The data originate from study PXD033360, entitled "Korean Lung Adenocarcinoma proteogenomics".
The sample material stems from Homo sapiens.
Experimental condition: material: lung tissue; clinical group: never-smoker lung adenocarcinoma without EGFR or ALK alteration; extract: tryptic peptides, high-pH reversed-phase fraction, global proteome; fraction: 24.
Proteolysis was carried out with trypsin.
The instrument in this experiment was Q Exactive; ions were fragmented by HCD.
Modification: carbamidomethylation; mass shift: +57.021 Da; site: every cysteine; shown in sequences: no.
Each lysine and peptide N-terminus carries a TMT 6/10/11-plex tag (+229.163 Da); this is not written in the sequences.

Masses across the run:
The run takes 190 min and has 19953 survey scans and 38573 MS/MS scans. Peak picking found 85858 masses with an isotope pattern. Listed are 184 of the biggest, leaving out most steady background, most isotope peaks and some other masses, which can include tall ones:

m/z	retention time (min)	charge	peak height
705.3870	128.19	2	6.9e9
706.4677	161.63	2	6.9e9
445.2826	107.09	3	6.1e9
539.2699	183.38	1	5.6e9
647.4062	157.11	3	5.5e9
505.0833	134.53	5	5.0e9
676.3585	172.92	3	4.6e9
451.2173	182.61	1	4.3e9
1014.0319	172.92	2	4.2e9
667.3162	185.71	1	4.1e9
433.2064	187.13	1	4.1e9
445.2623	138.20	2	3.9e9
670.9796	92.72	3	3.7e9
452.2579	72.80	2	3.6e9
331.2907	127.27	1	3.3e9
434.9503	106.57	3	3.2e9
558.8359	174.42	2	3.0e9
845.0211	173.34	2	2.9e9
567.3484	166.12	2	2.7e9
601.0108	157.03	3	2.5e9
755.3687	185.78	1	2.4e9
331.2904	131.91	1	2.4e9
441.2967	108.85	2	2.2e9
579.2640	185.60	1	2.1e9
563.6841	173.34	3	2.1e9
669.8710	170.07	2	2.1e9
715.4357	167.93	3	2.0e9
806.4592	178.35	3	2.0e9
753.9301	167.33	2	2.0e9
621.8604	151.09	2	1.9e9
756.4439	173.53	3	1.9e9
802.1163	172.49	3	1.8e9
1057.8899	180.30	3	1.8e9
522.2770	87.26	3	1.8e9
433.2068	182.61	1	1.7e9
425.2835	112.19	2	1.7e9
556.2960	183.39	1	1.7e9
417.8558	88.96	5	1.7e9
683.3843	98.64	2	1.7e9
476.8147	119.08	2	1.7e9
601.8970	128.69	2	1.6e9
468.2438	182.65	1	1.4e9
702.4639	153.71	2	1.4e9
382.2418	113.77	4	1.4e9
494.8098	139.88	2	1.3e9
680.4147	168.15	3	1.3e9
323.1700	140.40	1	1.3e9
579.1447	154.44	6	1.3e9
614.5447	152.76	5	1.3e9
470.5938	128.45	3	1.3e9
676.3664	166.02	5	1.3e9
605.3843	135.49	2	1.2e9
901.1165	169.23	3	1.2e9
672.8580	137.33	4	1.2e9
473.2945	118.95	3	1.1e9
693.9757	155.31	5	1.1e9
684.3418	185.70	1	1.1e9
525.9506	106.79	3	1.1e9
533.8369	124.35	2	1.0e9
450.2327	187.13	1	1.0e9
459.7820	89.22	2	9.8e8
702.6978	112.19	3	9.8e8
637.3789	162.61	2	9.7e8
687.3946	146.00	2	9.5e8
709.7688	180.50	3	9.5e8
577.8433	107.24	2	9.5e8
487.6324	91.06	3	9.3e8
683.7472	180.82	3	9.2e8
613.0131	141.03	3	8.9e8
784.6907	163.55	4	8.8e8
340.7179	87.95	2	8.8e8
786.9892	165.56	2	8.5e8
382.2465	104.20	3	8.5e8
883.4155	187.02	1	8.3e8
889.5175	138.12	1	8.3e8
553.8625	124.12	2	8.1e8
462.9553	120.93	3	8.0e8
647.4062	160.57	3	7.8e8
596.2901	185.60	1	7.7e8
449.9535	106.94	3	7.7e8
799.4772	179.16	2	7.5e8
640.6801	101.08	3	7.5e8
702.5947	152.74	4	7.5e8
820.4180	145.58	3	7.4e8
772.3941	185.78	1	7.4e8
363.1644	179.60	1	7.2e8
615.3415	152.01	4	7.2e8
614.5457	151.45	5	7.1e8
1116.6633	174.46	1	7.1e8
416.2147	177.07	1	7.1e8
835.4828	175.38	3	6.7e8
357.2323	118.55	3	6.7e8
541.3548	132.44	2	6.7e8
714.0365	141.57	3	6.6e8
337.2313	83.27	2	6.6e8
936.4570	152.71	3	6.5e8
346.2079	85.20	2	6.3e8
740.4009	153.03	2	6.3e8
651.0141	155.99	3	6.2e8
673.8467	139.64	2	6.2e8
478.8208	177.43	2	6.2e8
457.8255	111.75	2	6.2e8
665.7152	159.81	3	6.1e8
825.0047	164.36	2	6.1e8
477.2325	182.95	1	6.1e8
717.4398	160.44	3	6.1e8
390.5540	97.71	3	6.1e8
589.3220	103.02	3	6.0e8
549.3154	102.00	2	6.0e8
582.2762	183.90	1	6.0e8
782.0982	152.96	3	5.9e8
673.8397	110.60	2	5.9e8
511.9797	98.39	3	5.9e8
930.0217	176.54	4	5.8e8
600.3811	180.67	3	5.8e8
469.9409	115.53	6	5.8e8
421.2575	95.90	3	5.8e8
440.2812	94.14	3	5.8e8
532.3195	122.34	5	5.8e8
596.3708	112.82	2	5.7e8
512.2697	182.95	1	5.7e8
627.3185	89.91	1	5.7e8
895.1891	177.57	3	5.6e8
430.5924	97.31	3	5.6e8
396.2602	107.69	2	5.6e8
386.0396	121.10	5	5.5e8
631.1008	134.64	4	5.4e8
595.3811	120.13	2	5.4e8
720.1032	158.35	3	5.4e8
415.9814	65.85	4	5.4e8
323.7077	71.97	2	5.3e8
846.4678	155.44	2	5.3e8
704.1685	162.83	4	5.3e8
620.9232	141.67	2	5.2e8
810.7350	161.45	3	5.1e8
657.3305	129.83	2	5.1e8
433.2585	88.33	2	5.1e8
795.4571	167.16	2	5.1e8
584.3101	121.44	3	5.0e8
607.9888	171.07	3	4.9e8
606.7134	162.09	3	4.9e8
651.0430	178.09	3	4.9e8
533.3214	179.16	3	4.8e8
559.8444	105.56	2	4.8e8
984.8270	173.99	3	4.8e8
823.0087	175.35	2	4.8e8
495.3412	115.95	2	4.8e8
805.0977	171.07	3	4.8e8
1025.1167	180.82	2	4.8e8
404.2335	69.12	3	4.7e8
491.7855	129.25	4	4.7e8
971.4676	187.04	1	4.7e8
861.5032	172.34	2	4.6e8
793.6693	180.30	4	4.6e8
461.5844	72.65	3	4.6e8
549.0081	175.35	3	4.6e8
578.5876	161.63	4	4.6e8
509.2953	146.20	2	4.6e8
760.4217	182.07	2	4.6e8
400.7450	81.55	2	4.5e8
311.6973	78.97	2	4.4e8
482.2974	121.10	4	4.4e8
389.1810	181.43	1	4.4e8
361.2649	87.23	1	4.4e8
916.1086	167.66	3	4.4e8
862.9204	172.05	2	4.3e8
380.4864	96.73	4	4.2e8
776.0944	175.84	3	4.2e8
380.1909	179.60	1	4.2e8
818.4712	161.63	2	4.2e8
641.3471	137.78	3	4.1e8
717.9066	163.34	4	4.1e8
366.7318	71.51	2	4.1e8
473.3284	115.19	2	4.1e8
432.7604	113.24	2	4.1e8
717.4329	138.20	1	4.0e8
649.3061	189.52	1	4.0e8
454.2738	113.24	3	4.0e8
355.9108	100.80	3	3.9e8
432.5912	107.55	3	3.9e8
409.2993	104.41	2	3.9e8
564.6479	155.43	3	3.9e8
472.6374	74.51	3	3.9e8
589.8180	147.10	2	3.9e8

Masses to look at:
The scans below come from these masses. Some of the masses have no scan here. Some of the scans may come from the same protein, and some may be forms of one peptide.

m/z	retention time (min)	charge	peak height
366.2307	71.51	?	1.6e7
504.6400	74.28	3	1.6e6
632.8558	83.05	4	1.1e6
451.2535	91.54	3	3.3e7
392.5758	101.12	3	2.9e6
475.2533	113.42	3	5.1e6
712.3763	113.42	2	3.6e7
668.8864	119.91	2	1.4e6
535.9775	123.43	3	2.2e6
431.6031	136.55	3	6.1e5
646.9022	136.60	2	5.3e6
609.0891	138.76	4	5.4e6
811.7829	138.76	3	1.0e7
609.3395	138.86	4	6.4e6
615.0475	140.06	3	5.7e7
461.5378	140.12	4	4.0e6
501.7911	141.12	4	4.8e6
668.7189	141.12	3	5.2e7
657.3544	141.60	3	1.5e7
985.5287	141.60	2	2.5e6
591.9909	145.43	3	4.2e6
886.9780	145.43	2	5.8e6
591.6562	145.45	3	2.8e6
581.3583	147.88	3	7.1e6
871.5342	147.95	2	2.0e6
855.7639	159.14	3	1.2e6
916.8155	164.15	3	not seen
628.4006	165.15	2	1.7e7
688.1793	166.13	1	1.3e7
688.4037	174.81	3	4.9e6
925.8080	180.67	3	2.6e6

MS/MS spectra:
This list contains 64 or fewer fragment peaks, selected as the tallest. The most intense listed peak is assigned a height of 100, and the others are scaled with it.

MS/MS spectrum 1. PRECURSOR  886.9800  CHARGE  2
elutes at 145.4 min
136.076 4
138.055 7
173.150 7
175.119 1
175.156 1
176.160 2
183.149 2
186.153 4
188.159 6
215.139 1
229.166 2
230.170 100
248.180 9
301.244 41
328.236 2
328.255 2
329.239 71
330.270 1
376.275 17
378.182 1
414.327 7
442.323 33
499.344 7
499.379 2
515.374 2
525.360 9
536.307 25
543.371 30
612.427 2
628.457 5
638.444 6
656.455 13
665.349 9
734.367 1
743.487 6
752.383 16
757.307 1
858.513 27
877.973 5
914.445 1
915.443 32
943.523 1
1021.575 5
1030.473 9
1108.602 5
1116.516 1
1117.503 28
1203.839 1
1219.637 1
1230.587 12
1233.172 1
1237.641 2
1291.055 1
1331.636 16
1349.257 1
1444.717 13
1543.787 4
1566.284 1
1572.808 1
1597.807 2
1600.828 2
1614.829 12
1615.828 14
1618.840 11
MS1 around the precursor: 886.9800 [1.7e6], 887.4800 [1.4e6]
Peak assignments:
376.275 y1
536.307 y2
665.349 y3
752.383 y4
915.443 y5
1030.473 y6
1117.503 y7
1230.587 y8
1331.636 y9
1444.717 y10
329.239 b1
442.323 b2
543.371 b3
656.455 b4
743.487 b5
858.513 b6
1021.575 b7
1108.602 b8
1237.641 b9
734.367 y4-H2O
525.360 b3-H2O
638.444 b4-H2O
1219.637 b9-H2O
301.244 a1
414.327 a2
515.374 a3
628.457 a4
877.973 prec-H2O++
215.139 int. IT
136.076 Imm-Y
230.170 whole tag
Putative peptide: VITISDYSECK, very strong, 99%

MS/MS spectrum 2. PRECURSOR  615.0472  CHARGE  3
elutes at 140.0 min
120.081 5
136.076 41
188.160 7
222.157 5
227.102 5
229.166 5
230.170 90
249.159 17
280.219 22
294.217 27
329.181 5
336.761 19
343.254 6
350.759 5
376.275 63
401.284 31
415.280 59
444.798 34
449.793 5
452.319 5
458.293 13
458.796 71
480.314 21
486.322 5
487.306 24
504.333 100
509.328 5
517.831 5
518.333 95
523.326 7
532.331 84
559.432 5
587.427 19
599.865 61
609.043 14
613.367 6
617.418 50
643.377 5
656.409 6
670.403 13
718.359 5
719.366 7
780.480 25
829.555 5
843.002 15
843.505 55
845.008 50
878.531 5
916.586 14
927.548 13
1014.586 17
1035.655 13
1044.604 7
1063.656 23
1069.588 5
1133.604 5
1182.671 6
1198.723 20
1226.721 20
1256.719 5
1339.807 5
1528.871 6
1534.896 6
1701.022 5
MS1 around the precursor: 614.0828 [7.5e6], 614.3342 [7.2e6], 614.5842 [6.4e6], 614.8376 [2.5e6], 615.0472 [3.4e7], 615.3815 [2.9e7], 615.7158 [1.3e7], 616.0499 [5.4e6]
Peak assignments:
376.275 y1
504.333 y2
617.418 y3
780.480 y4
927.548 y5
1014.586 y6
587.427 b1
294.217 b1++
350.759 b2++
829.555 b3
415.280 b3++
916.586 b4
458.796 b4++
1063.656 b5
532.331 b5++
1226.721 b6
1339.807 b7
670.403 b7++
486.322 y2-H2O
487.306 y2-NH3
449.793 b4-H2O++
523.326 b5-H2O++
559.432 a1
1035.655 a5
1198.723 a6
609.043 prec-H2O+++
120.081 Imm-F
136.076 Imm-Y
230.170 whole tag
Putative peptide: KLESFYIQK, very strong, 99%

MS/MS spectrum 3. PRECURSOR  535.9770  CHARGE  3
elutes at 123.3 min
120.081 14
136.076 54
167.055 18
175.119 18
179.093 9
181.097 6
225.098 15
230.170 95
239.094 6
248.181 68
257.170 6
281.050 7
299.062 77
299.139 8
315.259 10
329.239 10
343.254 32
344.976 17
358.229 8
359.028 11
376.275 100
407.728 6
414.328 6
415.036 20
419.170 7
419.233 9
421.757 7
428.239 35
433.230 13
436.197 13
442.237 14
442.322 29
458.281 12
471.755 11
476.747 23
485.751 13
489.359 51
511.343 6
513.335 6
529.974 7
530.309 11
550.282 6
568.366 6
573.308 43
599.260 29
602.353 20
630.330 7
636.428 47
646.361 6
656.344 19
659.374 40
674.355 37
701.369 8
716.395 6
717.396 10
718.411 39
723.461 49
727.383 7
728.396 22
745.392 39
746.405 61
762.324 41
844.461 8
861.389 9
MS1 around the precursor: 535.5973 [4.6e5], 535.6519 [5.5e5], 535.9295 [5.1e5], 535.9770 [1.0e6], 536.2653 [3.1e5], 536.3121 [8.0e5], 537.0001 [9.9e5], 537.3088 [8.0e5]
Peak assignments:
376.275 y1
489.359 y2
636.428 y3
723.461 y4
343.254 b1
442.322 b2
602.353 b3
659.374 b4
746.405 b5
442.237 b6++
485.751 b7++
421.757 y5-H2O++
728.396 b5-H2O
433.230 b6-H2O++
476.747 b7-H2O++
550.282 b8-H2O++
315.259 a1
414.328 a2
718.411 a5
529.974 prec-H2O+++
120.081 Imm-F
230.170 whole tag
530.309 prec-H2O+++ isotope
Putative peptide: LVCGSHSFIK, very strong, 99%

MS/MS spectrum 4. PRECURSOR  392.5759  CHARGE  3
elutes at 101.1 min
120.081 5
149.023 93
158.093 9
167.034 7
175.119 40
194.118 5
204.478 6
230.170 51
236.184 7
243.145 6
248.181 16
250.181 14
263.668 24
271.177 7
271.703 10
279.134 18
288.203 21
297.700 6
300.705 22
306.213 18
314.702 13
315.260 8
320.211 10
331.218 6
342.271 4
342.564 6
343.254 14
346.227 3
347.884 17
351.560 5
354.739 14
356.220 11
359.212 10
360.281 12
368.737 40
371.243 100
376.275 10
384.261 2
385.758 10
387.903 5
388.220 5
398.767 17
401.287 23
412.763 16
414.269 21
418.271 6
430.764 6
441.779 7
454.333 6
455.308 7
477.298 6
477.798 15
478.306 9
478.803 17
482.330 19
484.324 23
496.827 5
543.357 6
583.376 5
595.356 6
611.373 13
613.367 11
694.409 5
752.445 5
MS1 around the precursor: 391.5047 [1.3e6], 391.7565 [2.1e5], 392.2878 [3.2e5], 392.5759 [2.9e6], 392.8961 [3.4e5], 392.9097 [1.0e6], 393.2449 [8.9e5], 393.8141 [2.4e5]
Peak assignments:
175.119 y1
288.203 y2
401.287 y3
343.254 b1
250.181 b2++
314.702 b3++
388.220 b4++
158.093 y1-NH3
271.177 y2-NH3
384.261 y3-NH3
484.324 y4-CH4SO
613.367 y5-CH4SO
482.330 b2-NH3
611.373 b3-NH3
315.260 a1
371.243 prec-CH4SO+++
230.170 whole tag
Putative peptide: LREM[Oxidation]LIR, very strong, 99%

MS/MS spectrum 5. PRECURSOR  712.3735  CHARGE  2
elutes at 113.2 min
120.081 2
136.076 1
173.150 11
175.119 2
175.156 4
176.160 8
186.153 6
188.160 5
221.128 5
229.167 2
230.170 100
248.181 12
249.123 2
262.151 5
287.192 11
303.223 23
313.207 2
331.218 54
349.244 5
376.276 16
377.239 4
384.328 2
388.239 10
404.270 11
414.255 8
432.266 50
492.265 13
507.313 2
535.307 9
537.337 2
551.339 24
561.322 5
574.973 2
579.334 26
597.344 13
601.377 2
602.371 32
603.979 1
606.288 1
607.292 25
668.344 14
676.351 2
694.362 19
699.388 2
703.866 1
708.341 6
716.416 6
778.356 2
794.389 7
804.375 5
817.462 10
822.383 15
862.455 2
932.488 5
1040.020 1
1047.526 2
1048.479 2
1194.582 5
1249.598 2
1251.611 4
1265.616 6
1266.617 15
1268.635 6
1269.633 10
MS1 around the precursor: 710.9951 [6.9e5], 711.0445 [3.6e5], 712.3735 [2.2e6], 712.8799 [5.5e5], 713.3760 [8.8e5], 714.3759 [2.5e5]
Peak assignments:
376.276 y1
602.371 y3
716.416 y4
817.462 y5
932.488 y6
377.239 b1
492.265 b2
607.292 b3
708.341 b4
822.383 b5
1048.479 b7
699.388 y4-NH3
804.375 b5-H2O
349.244 a1
794.389 a5
703.866 prec-NH3++
120.081 Imm-F
230.170 whole tag
Putative peptide: FDDTNPEK, very strong, 99%

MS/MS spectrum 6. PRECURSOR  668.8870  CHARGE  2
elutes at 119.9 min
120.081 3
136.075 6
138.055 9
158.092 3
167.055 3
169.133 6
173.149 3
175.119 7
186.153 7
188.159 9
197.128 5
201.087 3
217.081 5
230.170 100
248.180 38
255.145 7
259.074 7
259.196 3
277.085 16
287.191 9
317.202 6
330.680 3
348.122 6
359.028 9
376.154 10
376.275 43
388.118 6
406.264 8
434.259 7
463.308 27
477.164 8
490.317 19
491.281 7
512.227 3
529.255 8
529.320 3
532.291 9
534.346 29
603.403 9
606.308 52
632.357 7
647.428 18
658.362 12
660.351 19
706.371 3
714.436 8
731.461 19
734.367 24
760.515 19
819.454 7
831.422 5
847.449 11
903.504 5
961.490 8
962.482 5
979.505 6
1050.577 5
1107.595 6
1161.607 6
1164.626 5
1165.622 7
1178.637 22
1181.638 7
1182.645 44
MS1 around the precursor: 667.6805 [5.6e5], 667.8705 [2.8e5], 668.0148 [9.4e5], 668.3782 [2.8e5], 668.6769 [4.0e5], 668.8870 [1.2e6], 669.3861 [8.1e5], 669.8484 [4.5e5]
Peak assignments:
376.275 y1
490.317 y2
603.403 y3
731.461 y4
903.504 y6
1050.577 y7
287.191 b1
434.259 b2
491.281 b3
606.308 b4
734.367 b5
847.449 b6
961.490 b7
714.436 y4-NH3
259.196 a1
406.264 a2
706.371 a5
819.454 a6
120.081 Imm-F
230.170 whole tag
Putative peptide: GFGDQINK, very strong, 99%

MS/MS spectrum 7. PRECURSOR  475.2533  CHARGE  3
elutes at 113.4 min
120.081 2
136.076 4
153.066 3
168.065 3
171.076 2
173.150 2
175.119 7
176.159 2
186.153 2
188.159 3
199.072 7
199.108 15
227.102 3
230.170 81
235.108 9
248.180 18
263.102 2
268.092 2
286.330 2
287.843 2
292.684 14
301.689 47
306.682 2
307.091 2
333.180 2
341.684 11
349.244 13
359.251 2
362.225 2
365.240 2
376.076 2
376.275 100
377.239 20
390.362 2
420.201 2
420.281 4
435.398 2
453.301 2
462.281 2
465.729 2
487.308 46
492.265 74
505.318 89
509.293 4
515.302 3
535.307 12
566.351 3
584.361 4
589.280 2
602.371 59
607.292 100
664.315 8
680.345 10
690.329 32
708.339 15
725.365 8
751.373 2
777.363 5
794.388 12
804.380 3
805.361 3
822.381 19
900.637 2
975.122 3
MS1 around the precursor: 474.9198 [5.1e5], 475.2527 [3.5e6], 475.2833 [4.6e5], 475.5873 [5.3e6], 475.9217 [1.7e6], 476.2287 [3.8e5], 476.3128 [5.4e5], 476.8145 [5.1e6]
The same neutral mass as scan 5, at another charge and at about the same time. Shared peaks include scan 5's b1, b2, b3, b4, b5, y1 and y3.
Peak assignments:
376.275 y1
505.318 y2
602.371 y3
301.689 y3++
377.239 b1
492.265 b2
607.292 b3
708.339 b4
822.381 b5
359.251 y1-NH3
487.308 y2-H2O
584.361 y3-H2O
292.684 y3-H2O++
589.280 b3-H2O
690.329 b4-H2O
804.380 b5-H2O
805.361 b5-NH3
349.244 a1
680.345 a4
794.388 a5
199.108 int. PE-CO
227.102 int. PE
120.081 Imm-F
230.170 whole tag
Putative peptide: FDDTNPEK, very strong, 99%

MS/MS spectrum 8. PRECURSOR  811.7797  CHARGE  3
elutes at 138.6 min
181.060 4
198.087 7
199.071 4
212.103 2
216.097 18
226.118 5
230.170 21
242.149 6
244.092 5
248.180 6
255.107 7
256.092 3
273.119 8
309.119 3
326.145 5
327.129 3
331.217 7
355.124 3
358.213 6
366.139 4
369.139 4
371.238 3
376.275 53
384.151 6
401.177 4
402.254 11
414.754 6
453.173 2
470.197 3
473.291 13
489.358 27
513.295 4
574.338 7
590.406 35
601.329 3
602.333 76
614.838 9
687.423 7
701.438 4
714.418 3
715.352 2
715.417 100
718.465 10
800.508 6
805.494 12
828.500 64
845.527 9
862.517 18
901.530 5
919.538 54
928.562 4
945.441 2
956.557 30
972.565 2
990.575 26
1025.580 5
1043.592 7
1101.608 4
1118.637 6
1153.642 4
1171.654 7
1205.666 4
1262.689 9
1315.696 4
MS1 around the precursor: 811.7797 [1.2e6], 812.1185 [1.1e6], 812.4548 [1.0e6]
Peak assignments:
376.275 y1
489.358 y2
590.406 y3
718.465 y4
805.494 y5
862.517 y6
919.538 y7
990.575 y8
1118.637 y9
1205.666 y10
1262.689 y11
331.217 b1
402.254 b2
473.291 b3
602.333 b4
715.417 b5
828.500 b6
956.557 b7
1043.592 b8
1171.654 b9
1315.696 b11
701.438 y4-NH3
901.530 y7-H2O
972.565 y8-H2O
1101.608 y9-NH3
1025.580 b8-H2O
1153.642 b9-H2O
574.338 a4
687.423 a5
800.508 a6
928.562 a7
198.087 int. QS-H2O
216.097 int. QS
242.149 int. LQ
255.107 int. SQG-H2O
273.119 int. SQG
401.177 int. QSQG
230.170 whole tag
Putative peptide: TAAELLQSQGSQAGGSQTLK, very strong, 99%

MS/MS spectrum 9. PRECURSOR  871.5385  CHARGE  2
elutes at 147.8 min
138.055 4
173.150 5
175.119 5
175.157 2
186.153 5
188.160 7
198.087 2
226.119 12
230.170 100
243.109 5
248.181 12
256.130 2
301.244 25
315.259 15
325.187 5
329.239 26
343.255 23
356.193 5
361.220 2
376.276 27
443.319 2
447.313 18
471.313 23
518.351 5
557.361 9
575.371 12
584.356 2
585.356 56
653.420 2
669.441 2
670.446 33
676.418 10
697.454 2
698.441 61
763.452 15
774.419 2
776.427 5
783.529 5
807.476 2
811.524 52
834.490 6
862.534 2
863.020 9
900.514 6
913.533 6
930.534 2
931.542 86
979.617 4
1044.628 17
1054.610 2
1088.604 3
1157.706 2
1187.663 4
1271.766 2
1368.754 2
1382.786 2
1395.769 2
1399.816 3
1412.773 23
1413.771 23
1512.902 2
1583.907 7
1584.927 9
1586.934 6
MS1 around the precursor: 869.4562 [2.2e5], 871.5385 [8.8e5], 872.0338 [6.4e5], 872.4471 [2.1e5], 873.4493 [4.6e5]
Peak assignments:
376.276 y1
447.313 y2
518.351 y3
575.371 y4
676.418 y5
763.452 y6
834.490 y7
931.542 y8
1044.628 y9
1157.706 y10
1399.816 y12
343.255 b1
471.313 b2
585.356 b3
698.441 b4
811.524 b5
979.617 b7
913.533 y8-H2O
1382.786 y12-NH3
315.259 a1
443.319 a2
557.361 a3
670.446 a4
783.529 a5
862.534 prec-H2O++
863.020 prec-NH3++
243.109 int. QN
256.130 int. PAS
356.193 int. QNI
230.170 whole tag
Putative peptide: LQNIIPASTGAAK, strong, 90%

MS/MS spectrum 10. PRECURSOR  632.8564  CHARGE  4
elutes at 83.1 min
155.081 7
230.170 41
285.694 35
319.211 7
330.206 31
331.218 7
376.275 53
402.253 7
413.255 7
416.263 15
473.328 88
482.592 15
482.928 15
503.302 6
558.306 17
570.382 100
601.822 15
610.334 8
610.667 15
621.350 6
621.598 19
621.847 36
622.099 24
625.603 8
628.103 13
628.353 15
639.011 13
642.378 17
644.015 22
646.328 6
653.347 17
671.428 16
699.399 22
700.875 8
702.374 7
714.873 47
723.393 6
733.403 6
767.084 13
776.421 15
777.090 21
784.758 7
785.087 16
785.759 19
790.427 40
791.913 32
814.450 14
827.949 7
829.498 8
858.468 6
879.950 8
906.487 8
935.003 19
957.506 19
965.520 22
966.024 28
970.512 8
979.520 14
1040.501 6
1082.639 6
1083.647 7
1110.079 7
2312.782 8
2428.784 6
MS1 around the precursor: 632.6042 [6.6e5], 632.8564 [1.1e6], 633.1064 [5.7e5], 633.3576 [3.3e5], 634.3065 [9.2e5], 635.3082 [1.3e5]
Peak assignments:
376.275 y1
473.328 y2
570.382 y3
285.694 y3++
671.428 y4
829.498 y6
1082.639 y9
814.450 y15++
906.487 y17++
935.003 y18++
331.218 b1
402.253 b2
503.302 b3
330.206 b4++
558.306 b10++
601.822 b11++
723.393 b13++
482.592 b13+++
979.520 b19++
653.347 b19+++
642.378 b4-NH3
699.399 b5-NH3
714.873 b13-NH3++
791.913 b15-NH3++
970.512 b19-H2O++
628.103 prec-H2O++++
628.353 prec-NH3++++
155.081 int. GP
230.170 whole tag
482.928 b13+++ isotope
1083.647 y9 isotope
Putative peptide: TATRGPSGSASSRPGVSATPPK picked at isotope +1, very strong, 99%

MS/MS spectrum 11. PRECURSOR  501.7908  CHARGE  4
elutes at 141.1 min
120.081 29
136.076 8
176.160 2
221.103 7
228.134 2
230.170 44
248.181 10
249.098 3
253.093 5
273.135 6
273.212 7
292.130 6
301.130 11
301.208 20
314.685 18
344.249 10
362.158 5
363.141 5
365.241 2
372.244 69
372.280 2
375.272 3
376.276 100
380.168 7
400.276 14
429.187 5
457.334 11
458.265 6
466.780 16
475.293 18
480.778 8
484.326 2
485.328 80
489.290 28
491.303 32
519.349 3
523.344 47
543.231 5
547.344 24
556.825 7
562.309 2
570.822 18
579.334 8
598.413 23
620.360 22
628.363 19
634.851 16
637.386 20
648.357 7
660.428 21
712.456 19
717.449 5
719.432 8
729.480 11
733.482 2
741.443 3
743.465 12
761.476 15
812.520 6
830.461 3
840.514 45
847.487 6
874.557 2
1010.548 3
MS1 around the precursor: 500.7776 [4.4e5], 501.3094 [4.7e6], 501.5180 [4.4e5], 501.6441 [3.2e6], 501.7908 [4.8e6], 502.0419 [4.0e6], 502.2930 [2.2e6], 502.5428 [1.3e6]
Peak assignments:
376.276 y1
523.344 y2
637.386 y3
301.208 b1
372.244 b2
485.328 b3
598.413 b4
712.456 b5
840.514 b6
489.290 b7++
570.822 b8++
634.851 b9++
620.360 y3-NH3
719.432 y4-NH3
847.487 y5-NH3
1010.548 y6-NH3
480.778 b7-NH3++
562.309 b8-NH3++
273.212 a1
344.249 a2
457.334 a3
812.520 a6
228.134 int. LN
273.135 int. HY-CO
292.130 int. YQ
301.130 int. HY
380.168 int. NQH
429.187 int. QHY
543.231 int. NQHY
120.081 Imm-F
136.076 Imm-Y
230.170 whole tag
Putative peptide: AALLNQHYQVNFK, very strong, 99%
Likely also present: GLFITIHDK/3 at m/z 501.31, with b2 400.276, y2 491.303, b3 547.344, y3 628.363, b4 660.428, y4 741.443, b5 761.476, b6 874.557

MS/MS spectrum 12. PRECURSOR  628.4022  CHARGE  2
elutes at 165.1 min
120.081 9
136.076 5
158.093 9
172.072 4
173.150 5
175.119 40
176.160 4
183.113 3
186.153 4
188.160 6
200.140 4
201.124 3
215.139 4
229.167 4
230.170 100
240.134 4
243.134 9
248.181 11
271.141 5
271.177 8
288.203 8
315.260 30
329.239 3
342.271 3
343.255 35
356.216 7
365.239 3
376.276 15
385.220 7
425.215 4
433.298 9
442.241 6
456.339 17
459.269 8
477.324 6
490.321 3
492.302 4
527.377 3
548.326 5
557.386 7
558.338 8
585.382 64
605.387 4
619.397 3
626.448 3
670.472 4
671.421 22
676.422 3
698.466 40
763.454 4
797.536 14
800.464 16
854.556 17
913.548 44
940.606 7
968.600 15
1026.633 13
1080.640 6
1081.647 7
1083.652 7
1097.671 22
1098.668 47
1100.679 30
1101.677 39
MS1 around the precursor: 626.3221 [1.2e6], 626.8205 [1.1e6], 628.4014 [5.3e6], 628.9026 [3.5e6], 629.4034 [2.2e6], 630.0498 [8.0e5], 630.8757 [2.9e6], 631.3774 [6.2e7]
Peak assignments:
175.119 y1
288.203 y2
459.269 y4
558.338 y5
671.421 y6
800.464 y7
913.548 y8
343.255 b1
456.339 b2
585.382 b3
698.466 b4
797.536 b5
854.556 b6
968.600 b7
158.093 y1-NH3
271.177 y2-NH3
385.220 y3-NH3
442.241 y4-NH3
315.260 a1
557.386 a3
670.472 a4
940.606 a7
619.397 prec-H2O++
172.072 int. GN
215.139 int. LE-CO
243.134 int. LE
271.141 int. VGN
356.216 int. LEI
230.170 whole tag
Putative peptide: ILEIVGNIR, very strong, 99%

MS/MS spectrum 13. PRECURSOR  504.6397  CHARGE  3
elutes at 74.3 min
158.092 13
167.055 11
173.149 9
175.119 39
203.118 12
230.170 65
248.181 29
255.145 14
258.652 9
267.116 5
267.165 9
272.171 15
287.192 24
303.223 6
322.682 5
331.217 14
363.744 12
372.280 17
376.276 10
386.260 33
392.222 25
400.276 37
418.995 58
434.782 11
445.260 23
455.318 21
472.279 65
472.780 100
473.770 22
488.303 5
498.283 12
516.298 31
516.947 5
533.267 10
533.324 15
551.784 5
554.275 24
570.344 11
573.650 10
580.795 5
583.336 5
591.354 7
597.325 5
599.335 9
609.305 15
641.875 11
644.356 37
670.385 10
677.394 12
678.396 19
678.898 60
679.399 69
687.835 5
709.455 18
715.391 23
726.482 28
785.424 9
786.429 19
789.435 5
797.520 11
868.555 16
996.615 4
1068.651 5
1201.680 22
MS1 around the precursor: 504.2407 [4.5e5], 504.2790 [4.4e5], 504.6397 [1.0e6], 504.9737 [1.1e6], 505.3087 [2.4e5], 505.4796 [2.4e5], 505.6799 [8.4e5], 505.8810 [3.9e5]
Peak assignments:
175.119 y1
272.171 y2
726.482 y4
363.744 y4++
797.520 y5
868.555 y6
434.782 y6++
996.615 y7
591.354 y9++
331.217 b1
445.260 b2
516.298 b3
644.356 b4
715.391 b5
786.429 b6
158.092 y1-NH3
255.145 y2-NH3
709.455 y4-NH3
498.283 b3-H2O
303.223 a1
488.303 a3
230.170 whole tag
Putative peptide: TNAQAAPKPR, very strong, 99%

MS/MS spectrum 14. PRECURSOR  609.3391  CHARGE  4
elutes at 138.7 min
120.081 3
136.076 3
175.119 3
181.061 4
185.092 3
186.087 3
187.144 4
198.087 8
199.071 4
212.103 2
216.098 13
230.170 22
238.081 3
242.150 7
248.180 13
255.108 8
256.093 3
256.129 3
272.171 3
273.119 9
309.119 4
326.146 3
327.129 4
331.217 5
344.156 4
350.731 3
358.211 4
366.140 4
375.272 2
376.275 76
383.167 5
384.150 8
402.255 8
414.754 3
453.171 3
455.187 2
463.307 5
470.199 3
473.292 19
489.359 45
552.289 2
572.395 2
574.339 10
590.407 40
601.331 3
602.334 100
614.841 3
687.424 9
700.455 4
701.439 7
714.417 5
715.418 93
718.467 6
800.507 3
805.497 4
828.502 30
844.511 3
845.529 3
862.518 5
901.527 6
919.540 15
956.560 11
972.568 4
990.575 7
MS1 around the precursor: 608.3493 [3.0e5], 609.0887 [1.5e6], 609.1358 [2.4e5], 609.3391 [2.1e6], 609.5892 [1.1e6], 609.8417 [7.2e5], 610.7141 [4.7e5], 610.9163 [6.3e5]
Peak assignments:
376.275 y1
489.359 y2
590.407 y3
718.467 y4
805.497 y5
862.518 y6
919.540 y7
990.575 y8
331.217 b1
402.255 b2
473.292 b3
602.334 b4
715.418 b5
828.502 b6
956.560 b7
572.395 y3-H2O
700.455 y4-H2O
701.439 y4-NH3
350.731 y4-H2O++
844.511 y6-H2O
901.527 y7-H2O
972.568 y8-H2O
574.339 a4
687.424 a5
800.507 a6
186.087 int. QG
198.087 int. QS-H2O
216.098 int. QS
242.150 int. LQ
255.108 int. SQG-H2O
273.119 int. SQG
326.146 int. QSQ-H2O
344.156 int. QSQ
230.170 whole tag
Putative peptide: TAAELLQSQGSQAGGSQTLK picked at isotope +1, very strong, 99%

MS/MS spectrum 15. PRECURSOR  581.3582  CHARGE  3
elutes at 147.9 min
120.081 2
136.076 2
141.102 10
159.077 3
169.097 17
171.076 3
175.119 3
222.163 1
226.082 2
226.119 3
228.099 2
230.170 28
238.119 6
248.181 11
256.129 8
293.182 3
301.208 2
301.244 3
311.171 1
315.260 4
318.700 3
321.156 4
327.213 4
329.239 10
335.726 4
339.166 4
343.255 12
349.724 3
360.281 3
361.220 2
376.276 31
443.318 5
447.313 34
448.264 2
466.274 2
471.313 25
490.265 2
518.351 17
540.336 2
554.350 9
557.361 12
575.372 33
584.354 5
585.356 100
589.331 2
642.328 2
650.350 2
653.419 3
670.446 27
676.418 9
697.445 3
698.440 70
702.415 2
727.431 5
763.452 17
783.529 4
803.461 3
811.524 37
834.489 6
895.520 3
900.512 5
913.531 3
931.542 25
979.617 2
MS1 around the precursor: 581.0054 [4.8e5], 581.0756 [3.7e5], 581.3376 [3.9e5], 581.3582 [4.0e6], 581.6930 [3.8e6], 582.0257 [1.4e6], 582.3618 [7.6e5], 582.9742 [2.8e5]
The same neutral mass as scan 9, in a different charge state and at about the same time. The peaks in common include that scan's y1, y2, y3, y4, y5, y6, y7 and y8.
Peak assignments:
376.276 y1
447.313 y2
518.351 y3
575.372 y4
676.418 y5
763.452 y6
834.489 y7
931.542 y8
466.274 y8++
343.255 b1
471.313 b2
585.356 b3
698.440 b4
811.524 b5
979.617 b7
913.531 y8-H2O
315.260 a1
443.318 a2
557.361 a3
670.446 a4
783.529 a5
141.102 int. PA-CO
159.077 int. AS
169.097 int. PA
238.119 int. PAS-H2O
256.129 int. PAS
230.170 whole tag
Putative peptide: LQNIIPASTGAAK, very strong, 99%

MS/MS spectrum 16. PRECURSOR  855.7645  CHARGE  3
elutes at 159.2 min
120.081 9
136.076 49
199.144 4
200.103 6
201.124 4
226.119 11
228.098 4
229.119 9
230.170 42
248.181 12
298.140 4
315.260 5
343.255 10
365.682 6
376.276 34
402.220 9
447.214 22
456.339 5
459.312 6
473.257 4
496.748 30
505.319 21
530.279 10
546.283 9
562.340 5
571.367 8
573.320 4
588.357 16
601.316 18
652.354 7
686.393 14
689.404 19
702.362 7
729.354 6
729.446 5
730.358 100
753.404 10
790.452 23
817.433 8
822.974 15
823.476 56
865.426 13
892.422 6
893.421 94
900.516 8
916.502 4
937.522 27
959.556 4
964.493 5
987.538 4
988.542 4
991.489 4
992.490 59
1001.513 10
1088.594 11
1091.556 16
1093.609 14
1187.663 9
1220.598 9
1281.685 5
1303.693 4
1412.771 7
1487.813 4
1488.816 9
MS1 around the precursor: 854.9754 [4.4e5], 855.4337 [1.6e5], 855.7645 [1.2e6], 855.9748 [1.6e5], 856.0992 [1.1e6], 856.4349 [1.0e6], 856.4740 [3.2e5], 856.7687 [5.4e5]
Peak assignments:
376.276 y1
505.319 y2
652.354 y3
753.404 y4
1001.513 y6
402.220 b2
473.257 b3
530.279 b4
601.316 b5
730.358 b6
893.421 b7
992.490 b8
1091.556 b9
1220.598 b10
588.357 y3-CH4SO
689.404 y4-CH4SO
790.452 y5-CH4SO
937.522 y6-CH4SO
1093.609 y8-CH4SO
1281.685 y10-CH4SO
729.354 y11-NH3++
573.320 a5
702.362 a6
865.426 a7
964.493 a8
199.144 int. VV
200.103 int. AGA
201.124 int. VE-CO
229.119 int. VE
120.081 Imm-F
136.076 Imm-Y
230.170 whole tag
Putative peptide: GDAGAEYVVESTGVFTTM[Oxidation]EK, very strong, 99%

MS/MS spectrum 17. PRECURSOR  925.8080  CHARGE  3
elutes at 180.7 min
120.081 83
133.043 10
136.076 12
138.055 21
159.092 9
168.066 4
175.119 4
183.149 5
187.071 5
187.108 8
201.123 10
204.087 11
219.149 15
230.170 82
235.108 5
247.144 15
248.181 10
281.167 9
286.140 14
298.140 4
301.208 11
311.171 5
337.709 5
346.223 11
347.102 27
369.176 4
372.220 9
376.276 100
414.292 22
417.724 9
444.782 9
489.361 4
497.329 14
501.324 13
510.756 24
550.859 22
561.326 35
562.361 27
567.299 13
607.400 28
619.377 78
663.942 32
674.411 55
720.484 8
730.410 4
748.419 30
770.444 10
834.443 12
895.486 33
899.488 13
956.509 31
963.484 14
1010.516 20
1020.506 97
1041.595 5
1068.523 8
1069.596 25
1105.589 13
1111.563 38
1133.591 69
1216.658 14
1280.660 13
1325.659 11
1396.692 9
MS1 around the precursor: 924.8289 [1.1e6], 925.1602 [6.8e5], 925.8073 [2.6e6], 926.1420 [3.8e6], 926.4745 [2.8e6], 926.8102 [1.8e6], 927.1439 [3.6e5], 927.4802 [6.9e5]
Peak assignments:
376.276 y1
562.361 y2
619.377 y3
748.419 y4
895.486 y5
1010.516 y6
1111.563 y7
1325.659 y9
1396.692 y10
301.208 b1
414.292 b2
561.326 b3
674.411 b4
834.443 b5
963.484 b6
1020.506 b7
1133.591 b8
1280.660 b9
730.410 y4-H2O
497.329 b3-CH4SO
770.444 b5-CH4SO
899.488 b6-CH4SO
956.509 b7-CH4SO
1069.596 b8-CH4SO
1216.658 b9-CH4SO
1105.589 a8
187.071 int. EG
201.123 int. VT
219.149 int. FV-CO
247.144 int. FV
286.140 int. VAD
347.102 int. CEG
120.081 Imm-F
133.043 Imm-C(cam)
159.092 Imm-W
230.170 whole tag
Putative peptide: ALM[Oxidation]LCEGLFVADVTDFEGWK, very strong, 99%

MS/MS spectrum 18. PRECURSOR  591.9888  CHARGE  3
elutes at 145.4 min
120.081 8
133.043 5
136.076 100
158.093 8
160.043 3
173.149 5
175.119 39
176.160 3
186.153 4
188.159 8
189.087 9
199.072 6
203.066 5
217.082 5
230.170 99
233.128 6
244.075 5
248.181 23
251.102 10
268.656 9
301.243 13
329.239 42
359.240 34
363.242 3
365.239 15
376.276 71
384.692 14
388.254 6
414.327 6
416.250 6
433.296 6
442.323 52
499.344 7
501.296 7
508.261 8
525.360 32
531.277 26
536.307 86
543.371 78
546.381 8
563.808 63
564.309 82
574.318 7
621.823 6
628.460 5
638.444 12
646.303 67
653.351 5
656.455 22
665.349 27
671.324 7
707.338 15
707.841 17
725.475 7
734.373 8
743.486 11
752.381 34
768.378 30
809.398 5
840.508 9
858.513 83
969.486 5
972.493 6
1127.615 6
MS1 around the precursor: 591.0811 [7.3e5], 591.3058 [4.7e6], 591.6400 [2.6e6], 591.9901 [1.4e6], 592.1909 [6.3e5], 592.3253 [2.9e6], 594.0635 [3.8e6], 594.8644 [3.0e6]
Peak assignments:
376.276 y1
536.307 y2
268.656 y2++
665.349 y3
752.381 y4
329.239 b1
442.323 b2
543.371 b3
656.455 b4
743.486 b5
858.513 b6
734.373 y4-H2O
525.360 b3-H2O
638.444 b4-H2O
725.475 b5-H2O
840.508 b6-H2O
301.243 a1
414.327 a2
628.460 a4
189.087 int. SE-CO
199.072 int. SE-H2O
203.066 int. SD
217.082 int. SE
251.102 int. YS
133.043 Imm-C(cam)
136.076 Imm-Y
230.170 whole tag
Putative peptide: VITISDYSECK picked at isotope +1, very strong, 99%

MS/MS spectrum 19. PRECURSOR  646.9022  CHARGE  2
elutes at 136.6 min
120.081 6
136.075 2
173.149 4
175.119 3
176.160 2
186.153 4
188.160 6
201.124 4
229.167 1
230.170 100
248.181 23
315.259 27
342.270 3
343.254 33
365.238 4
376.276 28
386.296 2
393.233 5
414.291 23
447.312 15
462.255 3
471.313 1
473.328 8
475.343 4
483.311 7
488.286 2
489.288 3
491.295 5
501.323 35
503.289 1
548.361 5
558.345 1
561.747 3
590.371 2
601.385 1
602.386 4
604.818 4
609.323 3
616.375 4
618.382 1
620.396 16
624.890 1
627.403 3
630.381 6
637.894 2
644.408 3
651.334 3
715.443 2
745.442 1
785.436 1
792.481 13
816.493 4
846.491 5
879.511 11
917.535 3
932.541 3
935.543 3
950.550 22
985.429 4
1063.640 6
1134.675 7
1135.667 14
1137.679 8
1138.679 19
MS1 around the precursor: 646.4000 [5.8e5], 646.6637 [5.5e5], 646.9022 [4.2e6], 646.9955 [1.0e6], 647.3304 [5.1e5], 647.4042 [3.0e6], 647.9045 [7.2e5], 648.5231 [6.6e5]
Peak assignments:
376.276 y1
447.312 y2
548.361 y3
792.481 y5
879.511 y6
950.550 y7
343.254 b1
414.291 b2
501.323 b3
745.442 b5
846.491 b6
917.535 b7
627.403 y4-H2O
932.541 y7-H2O
483.311 b3-H2O
630.381 b4-H2O
315.259 a1
386.296 a2
473.328 a3
637.894 prec-H2O++
120.081 Imm-F
230.170 whole tag
Putative peptide: IASFPTAK, very strong, 99%

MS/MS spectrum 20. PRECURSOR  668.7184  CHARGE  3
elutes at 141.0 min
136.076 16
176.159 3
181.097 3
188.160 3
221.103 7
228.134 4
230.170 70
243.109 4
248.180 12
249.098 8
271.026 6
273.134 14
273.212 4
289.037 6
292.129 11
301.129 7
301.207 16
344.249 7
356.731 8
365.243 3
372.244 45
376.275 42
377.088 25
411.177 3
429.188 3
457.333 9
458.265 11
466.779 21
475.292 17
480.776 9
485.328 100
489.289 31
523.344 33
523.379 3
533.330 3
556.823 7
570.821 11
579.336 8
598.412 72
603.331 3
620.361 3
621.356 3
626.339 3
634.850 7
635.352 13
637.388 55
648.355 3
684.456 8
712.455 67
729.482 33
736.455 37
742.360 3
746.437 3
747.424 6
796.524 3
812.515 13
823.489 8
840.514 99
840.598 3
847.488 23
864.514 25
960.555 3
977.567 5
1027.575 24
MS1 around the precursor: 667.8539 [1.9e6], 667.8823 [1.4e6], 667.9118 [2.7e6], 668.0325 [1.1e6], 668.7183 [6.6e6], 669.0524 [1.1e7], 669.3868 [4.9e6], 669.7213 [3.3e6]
Same neutral mass as scan 11, at another charge and at about the same time. Recurring here: scan 11's b5, b6, b7++, b8++, b9++, y1, y2 and y3.
Peak assignments:
376.275 y1
523.344 y2
637.388 y3
736.455 y4
864.514 y5
1027.575 y6
301.207 b1
372.244 b2
485.328 b3
598.412 b4
712.455 b5
840.514 b6
977.567 b7
489.289 b7++
570.821 b8++
634.850 b9++
620.361 y3-NH3
847.488 y5-NH3
823.489 b6-NH3
480.776 b7-NH3++
626.339 b9-NH3++
273.212 a1
344.249 a2
457.333 a3
684.456 a5
812.515 a6
228.134 int. LN
243.109 int. NQ
273.134 int. HY-CO
292.129 int. YQ
301.129 int. HY
429.188 int. QHY
136.076 Imm-Y
230.170 whole tag
Putative peptide: AALLNQHYQVNFK, very strong, 99%

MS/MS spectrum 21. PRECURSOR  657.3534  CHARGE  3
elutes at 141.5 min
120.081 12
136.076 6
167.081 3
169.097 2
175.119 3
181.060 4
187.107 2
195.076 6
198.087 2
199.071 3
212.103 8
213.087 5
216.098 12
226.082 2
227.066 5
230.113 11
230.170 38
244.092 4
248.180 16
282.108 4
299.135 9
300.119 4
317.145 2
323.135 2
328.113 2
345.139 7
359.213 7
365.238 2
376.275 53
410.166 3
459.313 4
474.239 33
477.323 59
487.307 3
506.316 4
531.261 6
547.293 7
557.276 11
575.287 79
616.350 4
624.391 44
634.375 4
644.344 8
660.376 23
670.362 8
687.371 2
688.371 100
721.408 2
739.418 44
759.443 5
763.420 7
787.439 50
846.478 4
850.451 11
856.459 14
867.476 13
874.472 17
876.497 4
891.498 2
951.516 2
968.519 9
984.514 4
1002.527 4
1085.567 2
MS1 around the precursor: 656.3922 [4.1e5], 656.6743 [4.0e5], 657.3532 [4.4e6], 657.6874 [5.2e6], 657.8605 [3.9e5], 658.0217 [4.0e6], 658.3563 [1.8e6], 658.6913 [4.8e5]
Peak assignments:
376.275 y1
477.323 y2
624.391 y3
739.418 y4
867.476 y5
968.519 y6
359.213 b1
474.239 b2
575.287 b3
688.371 b4
787.439 b5
874.472 b6
1002.527 b7
459.313 y2-H2O
721.408 y4-H2O
850.451 y5-NH3
557.276 b3-H2O
670.362 b4-H2O
856.459 b6-H2O
984.514 b7-H2O
1085.567 b8-H2O
547.293 a3
660.376 a4
759.443 a5
846.478 a6
169.097 int. VS-H2O
187.107 int. VS
198.087 int. SQ-H2O
212.103 int. QT-H2O
216.098 int. SQ
230.113 int. QT
244.092 int. QD
299.135 int. SQT-H2O
317.145 int. SQT
345.139 int. TQD
120.081 Imm-F
230.170 whole tag
Putative peptide: EDTIVSQTQDFTK, very strong, 99%

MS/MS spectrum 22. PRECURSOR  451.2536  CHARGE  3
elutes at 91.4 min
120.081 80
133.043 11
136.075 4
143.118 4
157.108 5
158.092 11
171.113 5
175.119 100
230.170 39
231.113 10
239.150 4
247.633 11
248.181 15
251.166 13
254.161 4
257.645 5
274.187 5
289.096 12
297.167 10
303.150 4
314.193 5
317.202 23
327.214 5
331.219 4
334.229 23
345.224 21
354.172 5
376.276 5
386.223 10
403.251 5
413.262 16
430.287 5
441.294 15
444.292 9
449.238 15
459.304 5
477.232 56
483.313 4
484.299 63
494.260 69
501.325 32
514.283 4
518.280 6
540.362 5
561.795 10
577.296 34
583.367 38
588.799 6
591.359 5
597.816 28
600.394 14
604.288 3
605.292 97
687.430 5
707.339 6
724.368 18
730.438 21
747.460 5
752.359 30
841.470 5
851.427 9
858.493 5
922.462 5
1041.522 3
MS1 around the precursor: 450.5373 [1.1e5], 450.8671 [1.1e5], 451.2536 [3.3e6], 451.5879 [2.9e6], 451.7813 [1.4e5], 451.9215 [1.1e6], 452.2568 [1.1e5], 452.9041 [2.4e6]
Peak assignments:
175.119 y1
331.219 y2
430.287 y3
501.325 y4
251.166 y4++
600.394 y5
747.460 y6
518.280 y8++
317.202 b1
477.232 b2
605.292 b3
752.359 b4
851.427 b5
922.462 b6
157.108 y1-H2O
158.092 y1-NH3
314.193 y2-NH3
413.262 y3-NH3
483.313 y4-H2O
484.299 y4-NH3
583.367 y5-NH3
730.438 y6-NH3
858.493 y7-NH3
449.238 a2
577.296 a3
724.368 a4
143.118 int. VA-CO
171.113 int. VA
289.096 int. CQ
327.214 int. AVR
120.081 Imm-F
133.043 Imm-C(cam)
230.170 whole tag
Putative peptide: SCQFVAVRR, very strong, 99%

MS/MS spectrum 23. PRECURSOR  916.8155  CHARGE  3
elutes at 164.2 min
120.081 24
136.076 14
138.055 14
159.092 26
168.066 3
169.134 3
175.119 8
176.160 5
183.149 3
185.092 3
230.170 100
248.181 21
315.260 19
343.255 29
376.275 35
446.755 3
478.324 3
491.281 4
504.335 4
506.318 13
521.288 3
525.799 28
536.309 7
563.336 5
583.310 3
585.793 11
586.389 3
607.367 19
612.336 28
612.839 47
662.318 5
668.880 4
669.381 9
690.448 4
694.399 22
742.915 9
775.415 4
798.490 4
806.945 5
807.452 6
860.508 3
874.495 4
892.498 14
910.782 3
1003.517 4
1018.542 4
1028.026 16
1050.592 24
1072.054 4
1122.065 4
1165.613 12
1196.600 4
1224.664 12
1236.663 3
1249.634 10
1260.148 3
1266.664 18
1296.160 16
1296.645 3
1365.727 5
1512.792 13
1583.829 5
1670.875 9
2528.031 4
Peak assignments:
376.275 y1
690.448 y4
1050.592 y7
525.799 y7++
583.310 y8++
1266.664 y9
1365.727 y10
1512.792 y11
1670.875 y13
1028.026 y16++
1122.065 y18++
343.255 b1
506.318 b2
607.367 b3
694.399 b4
892.498 b6
1165.613 b8
1583.829 b12
586.389 y3-NH3
1249.634 y9-NH3
874.495 b6-H2O
315.260 a1
478.324 a2
185.092 int. SP
120.081 Imm-F
136.076 Imm-Y
159.092 Imm-W
230.170 whole tag
Putative peptide: IYTSPTWSAFVTDSSWSARK, very strong, 99%

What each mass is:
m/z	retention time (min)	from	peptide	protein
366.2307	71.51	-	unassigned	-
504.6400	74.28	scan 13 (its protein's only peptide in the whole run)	TNAQAAPKPR	MAP1S (rests on one peptide)
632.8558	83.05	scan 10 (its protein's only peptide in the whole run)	TATRGPSGSASSRPGVSATPPK picked at isotope +1	MAP1S (rests on one peptide)
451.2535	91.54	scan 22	SCQFVAVRR	EPRS1
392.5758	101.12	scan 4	LREM[Oxidation]LIR	SEPTIN6 (or a close relative)
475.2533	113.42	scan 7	FDDTNPEK	EPRS1 (or a close relative)
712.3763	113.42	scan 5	FDDTNPEK	EPRS1 (or a close relative)
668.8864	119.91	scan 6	GFGDQINK	SEPTIN6 (or a close relative)
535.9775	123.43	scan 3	LVCGSHSFIK	MNDA
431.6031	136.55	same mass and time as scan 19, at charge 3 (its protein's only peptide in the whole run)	IASFPTAK	GRSF1 (rests on one peptide)
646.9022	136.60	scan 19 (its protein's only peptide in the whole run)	IASFPTAK	GRSF1 (rests on one peptide)
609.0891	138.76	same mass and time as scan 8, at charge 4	TAAELLQSQGSQAGGSQTLK	SEPTIN6
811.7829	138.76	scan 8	TAAELLQSQGSQAGGSQTLK	SEPTIN6
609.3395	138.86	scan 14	TAAELLQSQGSQAGGSQTLK picked at isotope +1	SEPTIN6
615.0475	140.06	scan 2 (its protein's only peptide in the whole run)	KLESFYIQK	HEXB (rests on one peptide)
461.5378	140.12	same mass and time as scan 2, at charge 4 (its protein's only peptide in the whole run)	KLESFYIQK	HEXB (rests on one peptide)
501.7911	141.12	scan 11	AALLNQHYQVNFK	EPRS1
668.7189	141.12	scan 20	AALLNQHYQVNFK	EPRS1
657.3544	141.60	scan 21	EDTIVSQTQDFTK	PECAM1
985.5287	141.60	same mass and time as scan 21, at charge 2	EDTIVSQTQDFTK	PECAM1
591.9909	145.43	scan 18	VITISDYSECK picked at isotope +1	MNDA
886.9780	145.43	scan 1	VITISDYSECK	MNDA
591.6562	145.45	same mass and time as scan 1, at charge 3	VITISDYSECK	MNDA
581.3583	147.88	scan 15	LQNIIPASTGAAK	GAPDH
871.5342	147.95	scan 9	LQNIIPASTGAAK	GAPDH
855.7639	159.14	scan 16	GDAGAEYVVESTGVFTTM[Oxidation]EK	GAPDH
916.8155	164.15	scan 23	IYTSPTWSAFVTDSSWSARK	LGALS3BP
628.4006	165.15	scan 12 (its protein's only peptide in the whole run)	ILEIVGNIR	CCDC22 (rests on one peptide)
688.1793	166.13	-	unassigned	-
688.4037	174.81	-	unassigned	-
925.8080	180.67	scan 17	ALM[Oxidation]LCEGLFVADVTDFEGWK	LGALS3BP

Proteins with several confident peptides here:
- Scans 1, 3 and 18: 2 peptides of Myeloid cell nuclear differentiation antigen (MNDA, P41218). These scans cover residues 265-275 and 383-392 of its 407 residues.
- Scans 4, 6, 8 and 14: 3 peptides of Septin-6 (SEPTIN6, Q14141). These scans cover residues 104-111, 274-280 and 401-420 of its 434 residues. 2 of the peptides could also come from a close relative.
- Scans 5, 7, 11, 20 and 22: 3 peptides of Bifunctional glutamate/proline--tRNA ligase (EPRS1, P07814). These scans cover residues 217-229, 236-243 and 1376-1384 of its 1512 residues. 1 of the peptides could also come from a close relative.
- Scans 9, 15 and 16: 2 peptides of Glyceraldehyde-3-phosphate dehydrogenase (GAPDH, P04406). These scans cover residues 88-107 and 203-215 of its 335 residues.
- Scans 10 and 13: 2 peptides of Microtubule-associated protein 1S (MAP1S, Q66K74). These scans cover residues 554-563 and 923-944 of its 1059 residues.
- Scans 17 and 23: 2 peptides of Galectin-3-binding protein (LGALS3BP, Q08380). These scans cover residues 408-427 and 522-541 of its 585 residues.